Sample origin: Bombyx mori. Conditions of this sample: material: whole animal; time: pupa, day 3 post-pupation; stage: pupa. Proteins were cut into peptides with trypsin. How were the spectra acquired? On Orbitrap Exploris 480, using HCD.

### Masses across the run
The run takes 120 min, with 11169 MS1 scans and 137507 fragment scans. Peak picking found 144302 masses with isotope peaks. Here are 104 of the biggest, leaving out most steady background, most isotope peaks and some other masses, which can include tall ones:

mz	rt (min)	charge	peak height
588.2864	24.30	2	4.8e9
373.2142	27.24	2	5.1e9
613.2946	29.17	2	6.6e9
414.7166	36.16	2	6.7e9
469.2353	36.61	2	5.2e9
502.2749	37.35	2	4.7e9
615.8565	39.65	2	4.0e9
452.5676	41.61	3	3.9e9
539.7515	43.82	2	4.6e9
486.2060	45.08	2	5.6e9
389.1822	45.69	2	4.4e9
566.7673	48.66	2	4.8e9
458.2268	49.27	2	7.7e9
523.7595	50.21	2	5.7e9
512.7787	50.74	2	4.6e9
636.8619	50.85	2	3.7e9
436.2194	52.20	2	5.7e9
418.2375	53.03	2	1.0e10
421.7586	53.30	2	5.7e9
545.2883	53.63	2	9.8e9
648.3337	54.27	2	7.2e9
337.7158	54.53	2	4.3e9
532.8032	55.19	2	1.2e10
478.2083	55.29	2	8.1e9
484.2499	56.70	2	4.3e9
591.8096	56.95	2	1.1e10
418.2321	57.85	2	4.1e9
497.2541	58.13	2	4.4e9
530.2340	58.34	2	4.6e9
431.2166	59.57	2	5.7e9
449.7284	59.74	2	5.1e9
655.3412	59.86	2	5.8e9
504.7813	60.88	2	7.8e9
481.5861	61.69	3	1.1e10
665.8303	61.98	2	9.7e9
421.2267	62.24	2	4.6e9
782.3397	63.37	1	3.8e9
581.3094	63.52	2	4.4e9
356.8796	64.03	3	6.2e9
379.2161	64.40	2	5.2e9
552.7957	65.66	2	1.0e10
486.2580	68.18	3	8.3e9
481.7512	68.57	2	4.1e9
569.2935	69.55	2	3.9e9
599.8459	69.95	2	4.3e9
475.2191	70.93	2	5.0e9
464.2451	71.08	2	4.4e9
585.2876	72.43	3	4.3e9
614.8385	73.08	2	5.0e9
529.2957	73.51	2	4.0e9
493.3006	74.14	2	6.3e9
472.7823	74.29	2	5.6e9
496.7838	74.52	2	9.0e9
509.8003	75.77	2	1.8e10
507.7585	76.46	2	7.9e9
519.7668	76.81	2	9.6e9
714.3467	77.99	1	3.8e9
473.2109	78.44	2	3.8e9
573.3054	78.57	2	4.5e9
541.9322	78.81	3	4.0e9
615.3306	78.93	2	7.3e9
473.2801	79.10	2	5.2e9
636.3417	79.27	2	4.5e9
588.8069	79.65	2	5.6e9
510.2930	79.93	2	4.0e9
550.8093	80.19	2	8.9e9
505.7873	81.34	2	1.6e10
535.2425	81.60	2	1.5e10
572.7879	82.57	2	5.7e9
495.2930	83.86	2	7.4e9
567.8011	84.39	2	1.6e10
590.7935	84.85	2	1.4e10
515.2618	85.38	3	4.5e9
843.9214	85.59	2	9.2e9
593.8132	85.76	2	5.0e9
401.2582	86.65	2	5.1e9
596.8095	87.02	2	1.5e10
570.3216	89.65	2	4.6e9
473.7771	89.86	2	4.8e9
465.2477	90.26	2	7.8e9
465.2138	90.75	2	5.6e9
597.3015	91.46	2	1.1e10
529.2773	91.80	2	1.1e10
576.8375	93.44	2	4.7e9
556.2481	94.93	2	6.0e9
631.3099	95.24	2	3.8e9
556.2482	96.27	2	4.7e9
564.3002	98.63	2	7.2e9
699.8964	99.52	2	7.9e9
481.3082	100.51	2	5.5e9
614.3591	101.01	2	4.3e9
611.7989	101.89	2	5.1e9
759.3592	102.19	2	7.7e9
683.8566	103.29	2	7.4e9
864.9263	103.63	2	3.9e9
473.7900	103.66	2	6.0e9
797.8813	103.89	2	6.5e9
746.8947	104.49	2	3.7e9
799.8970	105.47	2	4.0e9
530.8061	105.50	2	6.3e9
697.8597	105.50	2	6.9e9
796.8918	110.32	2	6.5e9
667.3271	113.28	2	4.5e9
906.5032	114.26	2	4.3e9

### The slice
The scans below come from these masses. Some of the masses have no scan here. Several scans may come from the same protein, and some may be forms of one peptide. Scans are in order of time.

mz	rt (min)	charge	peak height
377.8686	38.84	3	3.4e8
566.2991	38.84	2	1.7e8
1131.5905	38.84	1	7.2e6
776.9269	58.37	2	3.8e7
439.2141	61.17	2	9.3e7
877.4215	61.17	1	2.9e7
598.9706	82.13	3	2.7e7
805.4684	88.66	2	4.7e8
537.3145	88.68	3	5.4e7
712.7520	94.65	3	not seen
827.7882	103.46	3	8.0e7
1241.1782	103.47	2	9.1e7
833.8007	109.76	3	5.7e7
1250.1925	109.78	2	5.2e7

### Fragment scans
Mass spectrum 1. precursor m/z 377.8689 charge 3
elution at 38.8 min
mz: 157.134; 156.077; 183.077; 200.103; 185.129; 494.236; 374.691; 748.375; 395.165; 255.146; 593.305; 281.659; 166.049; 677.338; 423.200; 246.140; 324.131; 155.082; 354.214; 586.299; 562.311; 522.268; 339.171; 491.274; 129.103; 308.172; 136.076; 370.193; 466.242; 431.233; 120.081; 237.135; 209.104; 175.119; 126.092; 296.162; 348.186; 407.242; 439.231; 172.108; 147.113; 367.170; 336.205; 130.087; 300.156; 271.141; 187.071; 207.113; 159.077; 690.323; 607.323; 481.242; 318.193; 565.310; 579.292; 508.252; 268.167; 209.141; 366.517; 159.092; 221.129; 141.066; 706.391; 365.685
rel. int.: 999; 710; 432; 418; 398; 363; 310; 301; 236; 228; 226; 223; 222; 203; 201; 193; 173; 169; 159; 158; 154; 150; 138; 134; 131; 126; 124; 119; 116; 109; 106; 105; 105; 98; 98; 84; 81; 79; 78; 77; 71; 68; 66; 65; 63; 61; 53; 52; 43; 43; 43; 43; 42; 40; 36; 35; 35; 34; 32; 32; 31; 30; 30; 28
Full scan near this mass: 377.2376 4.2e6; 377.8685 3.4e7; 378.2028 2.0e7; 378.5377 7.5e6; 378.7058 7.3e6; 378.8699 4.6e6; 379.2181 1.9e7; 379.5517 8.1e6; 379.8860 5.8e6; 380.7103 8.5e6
Peaks accounted for: y(1)+ = 156.077, y(2)+ = 255.146, y(3)+ = 354.214, y(4)+ = 491.274, y(4)++ = 246.140, y(5)+ = 562.311, y(5)++ = 281.659, y(6)+ = 677.338, y(6)++ = 339.171, y(7)+ = 748.375, y(7)++ = 374.691, y(8)++ = 431.233, b(2)+ = 200.103, b(3)+ = 271.141, b(9)++ = 439.231, y(2)-H2O+ = 237.135, y(3)-H2O+ = 336.205, y(7)-H2O++ = 365.685, y(10)-NH3++ = 522.268, b(2)-NH3+ = 183.077, a(2)+ = 172.108, int. AL-CO = 157.134, int. AD-CO = 159.077, int. AL = 185.129, int. AD = 187.071, int. AH = 209.104, int. LAD = 300.156, int. AHV = 308.172, int. DAH = 324.131, int. AHVV = 407.242, int. DAHV = 423.200
Best candidate: AQALADAHVVH, probability 99%
Source protein: Putative cuticle protein (BmorCPH16, C0H6H2)

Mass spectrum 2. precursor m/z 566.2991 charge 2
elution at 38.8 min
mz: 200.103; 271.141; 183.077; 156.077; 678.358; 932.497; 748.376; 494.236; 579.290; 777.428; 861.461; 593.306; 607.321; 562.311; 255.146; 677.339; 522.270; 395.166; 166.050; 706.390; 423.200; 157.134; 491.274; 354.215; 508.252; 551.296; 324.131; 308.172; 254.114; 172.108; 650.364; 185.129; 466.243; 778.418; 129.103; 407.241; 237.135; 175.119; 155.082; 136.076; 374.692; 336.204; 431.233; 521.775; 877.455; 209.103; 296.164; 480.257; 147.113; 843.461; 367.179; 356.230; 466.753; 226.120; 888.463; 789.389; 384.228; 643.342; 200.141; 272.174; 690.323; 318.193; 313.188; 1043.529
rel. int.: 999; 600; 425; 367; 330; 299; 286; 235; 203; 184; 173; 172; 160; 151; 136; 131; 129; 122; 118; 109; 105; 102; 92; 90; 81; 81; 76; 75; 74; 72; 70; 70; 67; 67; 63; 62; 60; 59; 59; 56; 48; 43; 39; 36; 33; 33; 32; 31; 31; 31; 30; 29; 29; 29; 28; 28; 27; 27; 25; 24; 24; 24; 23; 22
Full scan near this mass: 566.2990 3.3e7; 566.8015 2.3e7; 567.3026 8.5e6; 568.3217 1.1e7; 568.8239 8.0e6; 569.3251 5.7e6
The same neutral mass as scan 1, in a different charge state and at about the same time. Shared peaks include that scan's y(2)+, y(3)+, y(4)+, y(5)+, y(6)+, y(7)+, y(7)++ and y(8)++.
Peaks accounted for: y(1)+ = 156.077, y(2)+ = 255.146, y(3)+ = 354.215, y(4)+ = 491.274, y(5)+ = 562.311, y(6)+ = 677.339, y(7)+ = 748.376, y(7)++ = 374.692, y(8)+ = 861.461, y(8)++ = 431.233, y(9)+ = 932.497, y(9)++ = 466.753, b(2)+ = 200.103, b(3)+ = 271.141, b(4)+ = 384.228, b(9)+ = 877.455, y(2)-H2O+ = 237.135, y(3)-H2O+ = 336.204, y(10)-NH3+ = 1043.529, y(10)-H2O++ = 521.775, y(10)-NH3++ = 522.270, b(2)-NH3+ = 183.077, b(3)-NH3+ = 254.114, b(10)-NH3++ = 480.257, a(2)+ = 172.108, a(4)+ = 356.230, int. AL-CO = 157.134, int. AL = 185.129, int. AH = 209.103, int. AHV = 308.172, int. QAL = 313.188, int. DAH = 324.131, int. ADAH = 395.166, int. AHVV = 407.241, int. DAHV = 423.200
Best candidate: AQALADAHVVH, probability 99%
Source protein: Putative cuticle protein (BmorCPH16, C0H6H2)

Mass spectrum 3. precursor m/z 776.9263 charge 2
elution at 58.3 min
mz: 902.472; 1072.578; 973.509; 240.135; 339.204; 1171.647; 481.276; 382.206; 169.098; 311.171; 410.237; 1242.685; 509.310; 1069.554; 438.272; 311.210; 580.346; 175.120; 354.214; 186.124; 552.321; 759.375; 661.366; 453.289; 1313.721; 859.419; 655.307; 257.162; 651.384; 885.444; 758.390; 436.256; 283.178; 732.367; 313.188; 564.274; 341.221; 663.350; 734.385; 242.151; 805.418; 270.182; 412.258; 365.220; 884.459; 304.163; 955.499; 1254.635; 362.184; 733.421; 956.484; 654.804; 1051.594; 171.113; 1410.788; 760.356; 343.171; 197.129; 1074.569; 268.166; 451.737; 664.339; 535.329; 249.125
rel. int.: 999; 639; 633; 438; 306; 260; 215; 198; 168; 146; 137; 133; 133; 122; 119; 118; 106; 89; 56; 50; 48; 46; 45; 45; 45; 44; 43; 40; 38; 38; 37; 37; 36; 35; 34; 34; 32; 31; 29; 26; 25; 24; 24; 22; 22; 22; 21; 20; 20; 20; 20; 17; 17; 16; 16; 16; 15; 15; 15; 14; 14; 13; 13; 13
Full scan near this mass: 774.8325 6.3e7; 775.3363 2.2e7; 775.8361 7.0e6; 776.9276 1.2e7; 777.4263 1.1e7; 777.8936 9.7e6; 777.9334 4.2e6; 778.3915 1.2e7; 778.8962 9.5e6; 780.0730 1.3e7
Peaks accounted for: y(1)+ = 175.120, y(5)+ = 564.274, y(6)+ = 663.350, y(7)+ = 734.385, y(8)+ = 805.418, y(9)+ = 902.472, y(9)++ = 451.737, y(10)+ = 973.509, y(11)+ = 1072.578, y(12)+ = 1171.647, y(13)+ = 1242.685, y(14)+ = 1313.721, b(3)+ = 240.135, b(4)+ = 311.171, b(5)+ = 382.206, b(6)+ = 481.276, b(7)+ = 580.346, b(8)+ = 651.384, y(9)-H2O+ = 884.459, y(9)-NH3+ = 885.444, y(10)-H2O+ = 955.499, y(10)-NH3+ = 956.484, a(4)+ = 283.178, a(5)+ = 354.214, int. AP = 169.098, int. AV = 171.113, int. AAV = 242.151, int. VAP = 268.166, int. AVV = 270.182, int. PAAV = 339.204, int. AAVV = 341.221, int. PAAVV = 438.272, int. PAAVVA = 509.310
Best candidate: AAPAAVVAPAAVSSQSR, probability 98%
Source protein: Putative cuticle protein (BmorCPH16, C0H6H2)

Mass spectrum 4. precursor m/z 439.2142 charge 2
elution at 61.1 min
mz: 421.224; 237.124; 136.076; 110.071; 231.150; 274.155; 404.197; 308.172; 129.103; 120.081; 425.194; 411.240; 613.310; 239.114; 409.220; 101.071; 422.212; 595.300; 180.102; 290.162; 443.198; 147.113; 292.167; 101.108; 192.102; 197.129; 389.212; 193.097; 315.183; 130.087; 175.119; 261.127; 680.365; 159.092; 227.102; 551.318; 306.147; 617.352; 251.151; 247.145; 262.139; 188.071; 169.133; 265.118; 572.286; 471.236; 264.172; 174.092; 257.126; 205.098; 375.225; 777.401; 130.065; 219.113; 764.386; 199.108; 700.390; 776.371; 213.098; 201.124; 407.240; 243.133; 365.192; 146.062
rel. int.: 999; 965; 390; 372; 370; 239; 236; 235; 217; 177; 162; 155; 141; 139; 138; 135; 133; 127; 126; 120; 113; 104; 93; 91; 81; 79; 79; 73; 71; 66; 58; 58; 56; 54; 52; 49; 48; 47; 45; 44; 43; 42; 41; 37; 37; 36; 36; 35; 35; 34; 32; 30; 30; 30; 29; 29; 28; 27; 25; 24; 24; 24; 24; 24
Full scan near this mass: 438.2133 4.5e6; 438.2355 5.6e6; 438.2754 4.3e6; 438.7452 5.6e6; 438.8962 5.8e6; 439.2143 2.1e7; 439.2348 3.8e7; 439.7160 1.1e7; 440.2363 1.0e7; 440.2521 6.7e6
Peaks accounted for: y(1)+ = 205.098, y(2)+ = 306.147, y(3)+ = 443.198, y(5)+ = 613.310, y(6)+ = 776.371, b(2)+ = 265.118, b(5)+ = 572.286, y(3)-H2O+ = 425.194, y(5)-H2O+ = 595.300, a(2)+ = 237.124, int. GIH = 308.172, int. GIHT = 409.220, int. YGIH = 471.236, immonium H = 110.071, immonium Y = 136.076, immonium W = 159.092
Best candidate: TYGIHTW, probability 95%
Source protein: Putative cuticle protein (BmorCPH16, C0H6H2)

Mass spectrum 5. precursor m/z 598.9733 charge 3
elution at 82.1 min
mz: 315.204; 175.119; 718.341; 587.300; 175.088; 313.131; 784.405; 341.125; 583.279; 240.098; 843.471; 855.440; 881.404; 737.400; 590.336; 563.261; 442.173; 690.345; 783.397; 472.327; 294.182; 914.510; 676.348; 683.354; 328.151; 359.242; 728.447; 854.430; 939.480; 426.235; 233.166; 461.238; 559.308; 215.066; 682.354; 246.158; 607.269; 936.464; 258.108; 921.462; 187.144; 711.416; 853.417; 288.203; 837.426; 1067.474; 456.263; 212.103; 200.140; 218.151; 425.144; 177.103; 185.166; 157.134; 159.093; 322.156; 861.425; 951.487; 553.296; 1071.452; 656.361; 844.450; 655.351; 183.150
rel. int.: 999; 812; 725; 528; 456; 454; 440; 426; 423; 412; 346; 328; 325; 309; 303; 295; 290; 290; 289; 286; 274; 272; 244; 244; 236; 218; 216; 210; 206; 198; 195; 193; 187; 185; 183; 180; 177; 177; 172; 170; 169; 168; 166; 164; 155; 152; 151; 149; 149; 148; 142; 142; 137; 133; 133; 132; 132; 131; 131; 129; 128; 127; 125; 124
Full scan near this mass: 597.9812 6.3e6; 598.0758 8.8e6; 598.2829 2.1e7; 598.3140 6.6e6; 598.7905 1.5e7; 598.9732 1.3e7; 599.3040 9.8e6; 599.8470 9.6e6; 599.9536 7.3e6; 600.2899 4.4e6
Peaks accounted for: no assignments
Best candidate: unidentified

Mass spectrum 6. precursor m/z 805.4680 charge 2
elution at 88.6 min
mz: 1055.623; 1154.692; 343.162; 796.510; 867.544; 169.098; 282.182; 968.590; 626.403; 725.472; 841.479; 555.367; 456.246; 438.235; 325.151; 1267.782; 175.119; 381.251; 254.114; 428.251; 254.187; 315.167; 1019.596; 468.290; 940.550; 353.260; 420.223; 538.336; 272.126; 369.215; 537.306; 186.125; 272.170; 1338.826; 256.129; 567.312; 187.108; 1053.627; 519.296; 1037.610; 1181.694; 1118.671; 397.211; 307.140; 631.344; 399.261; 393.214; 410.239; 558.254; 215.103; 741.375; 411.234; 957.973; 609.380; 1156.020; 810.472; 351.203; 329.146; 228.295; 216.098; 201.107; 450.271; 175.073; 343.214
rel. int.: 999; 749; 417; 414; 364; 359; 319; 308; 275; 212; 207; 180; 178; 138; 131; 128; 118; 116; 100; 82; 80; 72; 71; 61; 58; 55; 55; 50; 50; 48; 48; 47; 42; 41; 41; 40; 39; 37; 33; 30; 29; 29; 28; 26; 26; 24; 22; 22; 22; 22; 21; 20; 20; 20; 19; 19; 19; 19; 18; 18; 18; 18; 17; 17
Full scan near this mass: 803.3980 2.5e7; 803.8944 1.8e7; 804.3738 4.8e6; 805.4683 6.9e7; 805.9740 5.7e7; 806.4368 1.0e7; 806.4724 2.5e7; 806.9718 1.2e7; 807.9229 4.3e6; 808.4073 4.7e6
Peaks accounted for: y(1)+ = 175.119, y(5)+ = 555.367, y(6)+ = 626.403, y(7)+ = 725.472, y(8)+ = 796.510, y(9)+ = 867.544, y(10)+ = 968.590, y(11)+ = 1055.623, y(12)+ = 1154.692, y(13)+ = 1267.782, y(14)+ = 1338.826, b(2)+ = 175.073, b(3)+ = 272.126, b(4)+ = 343.162, b(5)+ = 456.246, y(5)-NH3+ = 538.336, y(6)-NH3+ = 609.380, y(11)-H2O+ = 1037.610, b(3)-H2O+ = 254.114, b(4)-H2O+ = 325.151, b(5)-H2O+ = 438.235, b(6)-H2O+ = 537.306, a(4)+ = 315.167, a(5)+ = 428.251, int. PA = 169.098, int. VS = 187.108, int. SPA = 256.129, int. PAI = 282.182, int. SPAI = 369.215, int. PAIV = 381.251
Best candidate: SSPAIVSTAAVAPIAVR, probability 99%
Source protein: Putative cuticle protein (BmorCPH16, C0H6H2)

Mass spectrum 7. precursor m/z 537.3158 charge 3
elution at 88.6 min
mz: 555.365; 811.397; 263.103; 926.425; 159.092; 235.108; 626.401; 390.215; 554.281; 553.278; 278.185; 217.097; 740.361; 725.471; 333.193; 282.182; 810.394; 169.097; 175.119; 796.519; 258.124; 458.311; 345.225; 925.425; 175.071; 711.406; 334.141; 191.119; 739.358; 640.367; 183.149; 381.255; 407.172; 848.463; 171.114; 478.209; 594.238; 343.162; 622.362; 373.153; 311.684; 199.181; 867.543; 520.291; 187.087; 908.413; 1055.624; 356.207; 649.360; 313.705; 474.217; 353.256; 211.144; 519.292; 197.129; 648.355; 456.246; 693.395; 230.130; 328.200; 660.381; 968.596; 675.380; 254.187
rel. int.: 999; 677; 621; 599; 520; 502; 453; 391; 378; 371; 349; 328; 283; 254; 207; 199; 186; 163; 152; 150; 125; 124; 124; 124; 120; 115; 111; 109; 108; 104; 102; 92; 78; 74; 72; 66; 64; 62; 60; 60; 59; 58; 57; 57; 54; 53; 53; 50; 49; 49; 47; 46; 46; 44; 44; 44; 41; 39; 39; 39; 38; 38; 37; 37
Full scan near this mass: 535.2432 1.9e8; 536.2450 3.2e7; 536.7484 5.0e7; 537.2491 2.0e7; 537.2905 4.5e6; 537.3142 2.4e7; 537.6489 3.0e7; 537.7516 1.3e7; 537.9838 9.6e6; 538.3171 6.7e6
Same neutral mass as scan 6, at another charge and at about the same time. Recurring here: scan 6's b(5)+, y(1)+, y(5)+, y(6)+, y(7)+, y(9)+, y(10)+ and y(11)+.
Peaks accounted for: y(1)+ = 175.119, y(3)+ = 345.225, y(4)+ = 458.311, y(5)+ = 555.365, y(5)++ = 278.185, y(6)+ = 626.401, y(6)++ = 313.705, y(7)+ = 725.471, y(9)+ = 867.543, y(10)+ = 968.596, y(11)+ = 1055.624, b(2)+ = 175.071, b(4)+ = 343.162, b(5)+ = 456.246, y(3)-NH3+ = 328.200, int. PAI = 282.182
Best candidate: SSPAIVSTAAVAPIAVR, probability 99%
Source protein: Putative cuticle protein (BmorCPH16, C0H6H2)
Likely also present: FDAWYGWK, charge 2, m/z 536.75; its peaks: b(2)+ = 263.103, y(2)+ = 333.193, b(3)+ = 334.141, y(3)+ = 390.215, y(4)+ = 553.278, y(5)+ = 739.358, y(6)+ = 810.394, y(7)+ = 925.425

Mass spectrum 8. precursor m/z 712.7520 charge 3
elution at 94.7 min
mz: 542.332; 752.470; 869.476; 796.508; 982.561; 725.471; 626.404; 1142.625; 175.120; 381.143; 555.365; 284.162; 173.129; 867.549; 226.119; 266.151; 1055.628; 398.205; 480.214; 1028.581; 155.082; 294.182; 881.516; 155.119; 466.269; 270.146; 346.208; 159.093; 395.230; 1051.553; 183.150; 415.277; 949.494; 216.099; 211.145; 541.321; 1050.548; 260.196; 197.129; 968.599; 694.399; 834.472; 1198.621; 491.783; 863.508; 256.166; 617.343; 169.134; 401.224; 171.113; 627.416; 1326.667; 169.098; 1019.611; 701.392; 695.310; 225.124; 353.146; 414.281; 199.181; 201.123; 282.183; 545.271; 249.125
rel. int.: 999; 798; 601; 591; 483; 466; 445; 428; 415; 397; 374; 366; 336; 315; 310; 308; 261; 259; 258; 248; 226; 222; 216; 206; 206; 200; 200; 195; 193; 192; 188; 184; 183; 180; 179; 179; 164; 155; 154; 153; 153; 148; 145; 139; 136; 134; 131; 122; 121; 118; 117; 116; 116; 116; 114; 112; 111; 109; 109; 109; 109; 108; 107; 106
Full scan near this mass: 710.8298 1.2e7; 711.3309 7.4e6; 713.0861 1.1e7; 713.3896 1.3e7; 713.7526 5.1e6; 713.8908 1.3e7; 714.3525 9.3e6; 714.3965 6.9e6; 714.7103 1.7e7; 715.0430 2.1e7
Peaks accounted for: y(1)+ = 175.120, y(5)+ = 555.365, y(6)+ = 626.404, y(7)+ = 725.471, y(8)+ = 796.508, y(9)+ = 867.549, y(10)+ = 968.599, y(11)+ = 1055.628, b(6)+ = 701.392, b(8)+ = 869.476, b(9)+ = 982.561, b(9)++ = 491.783, b(10)++ = 541.321, a(2)+ = 201.123, int. PAI = 282.183
Best candidate: LDIK(+57.02)SSPAIVSTAAVAPIAVR, probability 45% or (+57.02)-LDIKSSPAIVSTAAVAPIAVR, probability 35% or another sequence or form, probability 20%
The site of the modification is ambiguous.
Source protein: Putative cuticle protein (BmorCPH16, C0H6H2), if the peptide is right

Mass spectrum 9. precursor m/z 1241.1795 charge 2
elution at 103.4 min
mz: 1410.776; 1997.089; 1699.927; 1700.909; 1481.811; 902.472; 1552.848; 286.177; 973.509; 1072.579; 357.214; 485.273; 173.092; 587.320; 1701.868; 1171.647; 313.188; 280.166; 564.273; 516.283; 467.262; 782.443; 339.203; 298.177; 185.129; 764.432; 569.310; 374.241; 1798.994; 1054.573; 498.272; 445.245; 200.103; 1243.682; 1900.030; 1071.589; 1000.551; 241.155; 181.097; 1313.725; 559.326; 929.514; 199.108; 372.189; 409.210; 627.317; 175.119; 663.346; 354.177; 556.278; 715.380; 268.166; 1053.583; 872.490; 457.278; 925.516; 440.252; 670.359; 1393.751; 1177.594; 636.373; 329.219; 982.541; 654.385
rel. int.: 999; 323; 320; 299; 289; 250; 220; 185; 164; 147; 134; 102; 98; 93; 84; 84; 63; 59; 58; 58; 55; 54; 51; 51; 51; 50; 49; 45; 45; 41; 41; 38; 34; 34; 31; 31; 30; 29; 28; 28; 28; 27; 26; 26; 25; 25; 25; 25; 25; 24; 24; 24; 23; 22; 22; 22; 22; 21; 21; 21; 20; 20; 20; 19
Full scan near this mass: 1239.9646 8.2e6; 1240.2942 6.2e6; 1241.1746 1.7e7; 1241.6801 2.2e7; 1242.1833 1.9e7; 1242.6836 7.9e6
Against scan 3, the neutral mass is about 928.51 Da heavier. Recurring here: scan 3's y(1)+, y(5)+, y(6)+, y(9)+, y(10)+, y(11)+, y(12)+ and y(14)+.
Peaks accounted for: y(1)+ = 175.119, y(5)+ = 564.273, y(6)+ = 663.346, y(9)+ = 902.472, y(10)+ = 973.509, y(11)+ = 1072.579, y(12)+ = 1171.647, y(14)+ = 1313.725, y(15)+ = 1410.776, y(16)+ = 1481.811, y(17)+ = 1552.848, y(18)+ = 1699.927, y(19)+ = 1798.994, y(20)+ = 1900.030, y(21)+ = 1997.089, b(2)+ = 173.092, b(3)+ = 286.177, b(4)+ = 357.214, b(5)+ = 485.273, b(8)+ = 782.443, b(9)+ = 929.514, b(10)+ = 1000.551, b(11)+ = 1071.589, y(15)-NH3+ = 1393.751, b(3)-H2O+ = 268.166, b(4)-H2O+ = 339.203, b(5)-H2O+ = 467.262, b(8)-H2O+ = 764.432, b(10)-H2O+ = 982.541, b(11)-H2O+ = 1053.583, a(4)+ = 329.219, a(5)+ = 457.278, int. PT-H2O = 181.097, int. AL = 185.129, int. PT = 199.108, int. AQ = 200.103, int. PTV-H2O = 280.166, int. PTV = 298.177, int. LAQ = 313.188, int. PTVF = 445.245, int. PTVFA = 516.283, int. PTVFAA = 587.320
Best candidate: TALAQPTVFAAPAAVVAPAAVSSQSR, probability 99%
Source protein: Putative cuticle protein (BmorCPH16, C0H6H2)

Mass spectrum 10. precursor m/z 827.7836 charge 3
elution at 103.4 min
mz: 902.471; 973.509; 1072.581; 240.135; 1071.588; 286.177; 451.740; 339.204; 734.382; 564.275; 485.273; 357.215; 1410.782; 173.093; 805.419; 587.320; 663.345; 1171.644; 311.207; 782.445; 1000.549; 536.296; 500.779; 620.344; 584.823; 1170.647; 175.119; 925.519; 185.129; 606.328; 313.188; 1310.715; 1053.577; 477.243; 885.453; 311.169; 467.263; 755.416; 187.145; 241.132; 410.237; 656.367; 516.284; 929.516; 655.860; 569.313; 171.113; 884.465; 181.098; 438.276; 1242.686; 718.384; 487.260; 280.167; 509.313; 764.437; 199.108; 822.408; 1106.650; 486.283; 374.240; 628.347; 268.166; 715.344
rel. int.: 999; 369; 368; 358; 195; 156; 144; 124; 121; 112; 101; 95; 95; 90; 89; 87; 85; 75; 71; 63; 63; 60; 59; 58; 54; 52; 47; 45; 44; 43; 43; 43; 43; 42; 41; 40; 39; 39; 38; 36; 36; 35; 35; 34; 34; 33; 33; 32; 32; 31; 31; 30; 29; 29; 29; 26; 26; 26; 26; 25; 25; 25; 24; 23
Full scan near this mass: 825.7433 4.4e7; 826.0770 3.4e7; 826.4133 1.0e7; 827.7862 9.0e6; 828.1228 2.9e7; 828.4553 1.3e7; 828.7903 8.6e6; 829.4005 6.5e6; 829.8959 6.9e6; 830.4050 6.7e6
The same neutral mass as scan 9, at another charge and at about the same time. Shared peaks include scan 9's y(1)+, y(5)+, y(6)+, y(9)+, y(10)+, y(11)+, y(12)+ and y(15)+.
Peaks accounted for: y(1)+ = 175.119, y(4)+ = 477.243, y(5)+ = 564.275, y(6)+ = 663.345, y(7)+ = 734.382, y(8)+ = 805.419, y(9)+ = 902.471, y(9)++ = 451.740, y(10)+ = 973.509, y(10)++ = 487.260, y(11)+ = 1072.581, y(12)+ = 1171.644, y(13)+ = 1242.686, y(15)+ = 1410.782, b(2)+ = 173.093, b(3)+ = 286.177, b(4)+ = 357.215, b(5)+ = 485.273, b(8)+ = 782.445, b(9)+ = 929.516, b(10)+ = 1000.549, b(11)+ = 1071.588, b(14)+ = 1310.715, y(9)-H2O+ = 884.465, y(9)-NH3+ = 885.453, b(3)-H2O+ = 268.166, b(4)-H2O+ = 339.204, b(5)-H2O+ = 467.263, b(8)-H2O+ = 764.437, b(11)-H2O+ = 1053.577, int. AV = 171.113, int. PT-H2O = 181.098, int. AL = 185.129, int. PT = 199.108, int. AAP = 240.135, int. LAQ = 313.188, int. PAAVV = 438.276, int. PAAVVA = 509.313, int. PTVFA = 516.284, int. PTVFAA = 587.320
Best candidate: TALAQPTVFAAPAAVVAPAAVSSQSR, probability 90%
Source protein: Putative cuticle protein (BmorCPH16, C0H6H2)

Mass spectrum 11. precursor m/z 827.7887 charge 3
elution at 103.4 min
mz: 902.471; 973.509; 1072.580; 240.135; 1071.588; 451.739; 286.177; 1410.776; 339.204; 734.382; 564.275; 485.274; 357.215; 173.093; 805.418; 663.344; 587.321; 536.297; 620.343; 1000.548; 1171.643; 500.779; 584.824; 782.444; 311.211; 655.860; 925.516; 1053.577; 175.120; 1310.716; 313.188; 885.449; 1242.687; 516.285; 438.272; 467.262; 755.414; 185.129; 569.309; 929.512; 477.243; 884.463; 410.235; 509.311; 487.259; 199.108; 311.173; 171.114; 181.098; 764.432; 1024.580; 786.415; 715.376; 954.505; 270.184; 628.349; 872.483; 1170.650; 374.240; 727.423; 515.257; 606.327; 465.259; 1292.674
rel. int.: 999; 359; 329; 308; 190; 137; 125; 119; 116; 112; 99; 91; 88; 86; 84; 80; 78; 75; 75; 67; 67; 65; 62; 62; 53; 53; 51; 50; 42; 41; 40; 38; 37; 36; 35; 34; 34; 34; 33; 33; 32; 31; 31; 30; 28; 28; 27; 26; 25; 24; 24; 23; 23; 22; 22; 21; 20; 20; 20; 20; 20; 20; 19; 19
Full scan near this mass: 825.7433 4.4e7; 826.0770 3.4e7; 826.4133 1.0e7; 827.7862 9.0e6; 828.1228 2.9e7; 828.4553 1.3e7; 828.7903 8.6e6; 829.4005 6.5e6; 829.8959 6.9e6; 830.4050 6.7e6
The same neutral mass as scan 9, in a different charge state and at about the same time. Recurring here: scan 9's y(1)+, y(5)+, y(6)+, y(9)+, y(10)+, y(11)+, y(12)+ and y(15)+.
Peaks accounted for: y(1)+ = 175.120, y(4)+ = 477.243, y(5)+ = 564.275, y(6)+ = 663.344, y(7)+ = 734.382, y(8)+ = 805.418, y(9)+ = 902.471, y(9)++ = 451.739, y(10)+ = 973.509, y(10)++ = 487.259, y(11)+ = 1072.580, y(12)+ = 1171.643, y(13)+ = 1242.687, y(15)+ = 1410.776, b(2)+ = 173.093, b(3)+ = 286.177, b(4)+ = 357.215, b(5)+ = 485.274, b(8)+ = 782.444, b(9)+ = 929.512, b(10)+ = 1000.548, b(11)+ = 1071.588, b(14)+ = 1310.716, y(9)-H2O+ = 884.463, y(9)-NH3+ = 885.449, b(4)-H2O+ = 339.204, b(5)-H2O+ = 467.262, b(8)-H2O+ = 764.432, b(11)-H2O+ = 1053.577, int. AV = 171.114, int. PT-H2O = 181.098, int. AL = 185.129, int. PT = 199.108, int. AAP = 240.135, int. AVV = 270.184, int. AAPA = 311.173, int. LAQ = 313.188, int. PAAVV = 438.272, int. PAAVVA = 509.311, int. PTVFA = 516.285, int. PTVFAA = 587.321
Best candidate: TALAQPTVFAAPAAVVAPAAVSSQSR, probability 99%
Source protein: Putative cuticle protein (BmorCPH16, C0H6H2)

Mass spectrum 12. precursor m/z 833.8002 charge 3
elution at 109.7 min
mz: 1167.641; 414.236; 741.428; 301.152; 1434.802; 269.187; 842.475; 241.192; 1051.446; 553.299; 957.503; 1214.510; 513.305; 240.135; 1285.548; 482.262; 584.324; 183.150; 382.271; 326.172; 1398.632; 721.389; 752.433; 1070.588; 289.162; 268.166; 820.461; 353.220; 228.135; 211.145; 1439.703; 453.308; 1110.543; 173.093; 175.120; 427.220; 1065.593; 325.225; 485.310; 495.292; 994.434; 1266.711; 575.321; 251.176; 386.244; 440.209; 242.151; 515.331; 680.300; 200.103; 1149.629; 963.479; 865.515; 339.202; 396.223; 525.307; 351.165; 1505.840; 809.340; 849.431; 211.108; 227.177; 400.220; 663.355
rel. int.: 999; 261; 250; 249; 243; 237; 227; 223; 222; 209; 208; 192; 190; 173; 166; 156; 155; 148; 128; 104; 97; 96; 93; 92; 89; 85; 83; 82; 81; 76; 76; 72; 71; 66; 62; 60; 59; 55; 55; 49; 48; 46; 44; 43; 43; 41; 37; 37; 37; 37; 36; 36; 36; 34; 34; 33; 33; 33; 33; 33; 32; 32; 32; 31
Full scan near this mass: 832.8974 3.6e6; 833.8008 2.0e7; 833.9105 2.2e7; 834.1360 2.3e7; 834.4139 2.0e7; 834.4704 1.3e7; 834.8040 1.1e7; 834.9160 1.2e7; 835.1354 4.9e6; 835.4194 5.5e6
Peaks accounted for: y(1)+ = 175.120, y(5)+ = 515.331, y(7)+ = 741.428, y(8)+ = 842.475, y(9)+ = 957.503, y(10)+ = 1070.588, y(11)+ = 1167.641, y(11)++ = 584.324, y(12)+ = 1266.711, y(14)+ = 1434.802, y(15)+ = 1505.840, b(2)+ = 173.093, b(3)+ = 301.152, b(4)+ = 414.236, b(5)+ = 513.305, b(8)+ = 752.433, b(9)+ = 865.515, b(11)+ = 1065.593, y(11)-H2O+ = 1149.629, y(11)-H2O++ = 575.321, b(4)-H2O+ = 396.223, b(5)-H2O+ = 495.292, a(4)+ = 386.244, a(5)+ = 485.310, int. PL-CO = 183.150, int. AQ = 200.103, int. PL = 211.145, int. PAA = 240.135, int. QL = 242.151, int. VPA = 268.166, int. PLD = 326.172, int. VPAA = 339.202, int. PAAI = 353.220, int. PLDT = 427.220, int. PAAIE = 482.262, int. PAAIEA = 553.299
Best candidate: TAQLVPAAIEAPAVPLDTPEVVAAR, probability 99%
Source protein: Putative cuticle protein (BmorCPH16, C0H6H2)

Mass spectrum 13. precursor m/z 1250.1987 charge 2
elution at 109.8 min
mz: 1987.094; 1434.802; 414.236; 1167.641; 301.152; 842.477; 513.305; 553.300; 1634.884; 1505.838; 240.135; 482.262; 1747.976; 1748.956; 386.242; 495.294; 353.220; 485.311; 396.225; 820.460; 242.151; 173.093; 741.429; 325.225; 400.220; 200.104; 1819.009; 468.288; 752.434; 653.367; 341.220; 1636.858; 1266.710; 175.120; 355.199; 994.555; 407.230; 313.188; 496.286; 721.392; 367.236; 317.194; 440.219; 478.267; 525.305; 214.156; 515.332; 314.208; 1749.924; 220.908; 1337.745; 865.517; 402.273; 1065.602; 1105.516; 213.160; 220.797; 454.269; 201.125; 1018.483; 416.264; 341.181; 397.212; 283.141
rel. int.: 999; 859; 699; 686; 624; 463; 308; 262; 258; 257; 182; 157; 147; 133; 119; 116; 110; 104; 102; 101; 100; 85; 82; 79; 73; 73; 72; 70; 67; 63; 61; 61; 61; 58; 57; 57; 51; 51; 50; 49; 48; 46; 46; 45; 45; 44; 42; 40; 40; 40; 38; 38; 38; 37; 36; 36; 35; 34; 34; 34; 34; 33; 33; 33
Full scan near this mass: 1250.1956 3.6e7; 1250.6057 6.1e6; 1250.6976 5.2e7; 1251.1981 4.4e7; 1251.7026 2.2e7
The same neutral mass as scan 12, at another charge and at about the same time. Recurring here: that scan's y(1)+, y(5)+, y(7)+, y(8)+, y(11)+, y(12)+, y(14)+ and y(15)+.
Peaks accounted for: y(1)+ = 175.120, y(3)+ = 317.194, y(4)+ = 416.264, y(5)+ = 515.332, y(7)+ = 741.429, y(8)+ = 842.477, y(11)+ = 1167.641, y(12)+ = 1266.710, y(13)+ = 1337.745, y(14)+ = 1434.802, y(15)+ = 1505.838, y(16)+ = 1634.884, y(17)+ = 1747.976, y(18)+ = 1819.009, y(20)+ = 1987.094, b(2)+ = 173.093, b(3)+ = 301.152, b(4)+ = 414.236, b(5)+ = 513.305, b(8)+ = 752.434, b(9)+ = 865.517, b(10)+ = 994.555, b(11)+ = 1065.602, b(3)-H2O+ = 283.141, b(4)-H2O+ = 396.225, b(4)-NH3+ = 397.212, b(5)-H2O+ = 495.294, a(4)+ = 386.242, a(5)+ = 485.311, int. AQ = 200.104, int. LV = 213.160, int. QL-CO = 214.156, int. PAA = 240.135, int. QL = 242.151, int. AQL = 313.188, int. QLV = 341.220, int. PAAI = 353.220, int. PAAIE = 482.262, int. PAAIEA = 553.300
Best candidate: TAQLVPAAIEAPAVPLDTPEVVAAR, probability 99%
Source protein: Putative cuticle protein (BmorCPH16, C0H6H2)

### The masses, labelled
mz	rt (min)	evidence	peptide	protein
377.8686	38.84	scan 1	AQALADAHVVH	BmorCPH16
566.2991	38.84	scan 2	AQALADAHVVH	BmorCPH16
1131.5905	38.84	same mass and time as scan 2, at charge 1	AQALADAHVVH	BmorCPH16
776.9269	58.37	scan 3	AAPAAVVAPAAVSSQSR	BmorCPH16
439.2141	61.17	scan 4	TYGIHTW	BmorCPH16
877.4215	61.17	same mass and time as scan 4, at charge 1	TYGIHTW	BmorCPH16
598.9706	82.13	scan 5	unassigned	-
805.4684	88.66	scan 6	SSPAIVSTAAVAPIAVR	BmorCPH16
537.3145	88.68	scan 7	SSPAIVSTAAVAPIAVR	BmorCPH16
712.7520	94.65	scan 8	LDIK(+57.02)SSPAIVSTAAVAPIAVR (only a guess)	BmorCPH16, if the peptide is right
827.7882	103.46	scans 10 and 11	TALAQPTVFAAPAAVVAPAAVSSQSR	BmorCPH16
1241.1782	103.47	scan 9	TALAQPTVFAAPAAVVAPAAVSSQSR	BmorCPH16
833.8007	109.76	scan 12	TAQLVPAAIEAPAVPLDTPEVVAAR	BmorCPH16
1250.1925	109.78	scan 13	TAQLVPAAIEAPAVPLDTPEVVAAR	BmorCPH16

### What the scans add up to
- Scans 1, 2, 3, 4, 6, 7, 9, 10, 11, 12 and 13: 6 peptides of Putative cuticle protein (BmorCPH16, C0H6H2). These scans cover residues 51-93, 154-178, 186-196 and 241-247 of its 247 residues. Scan 8 may belong here too.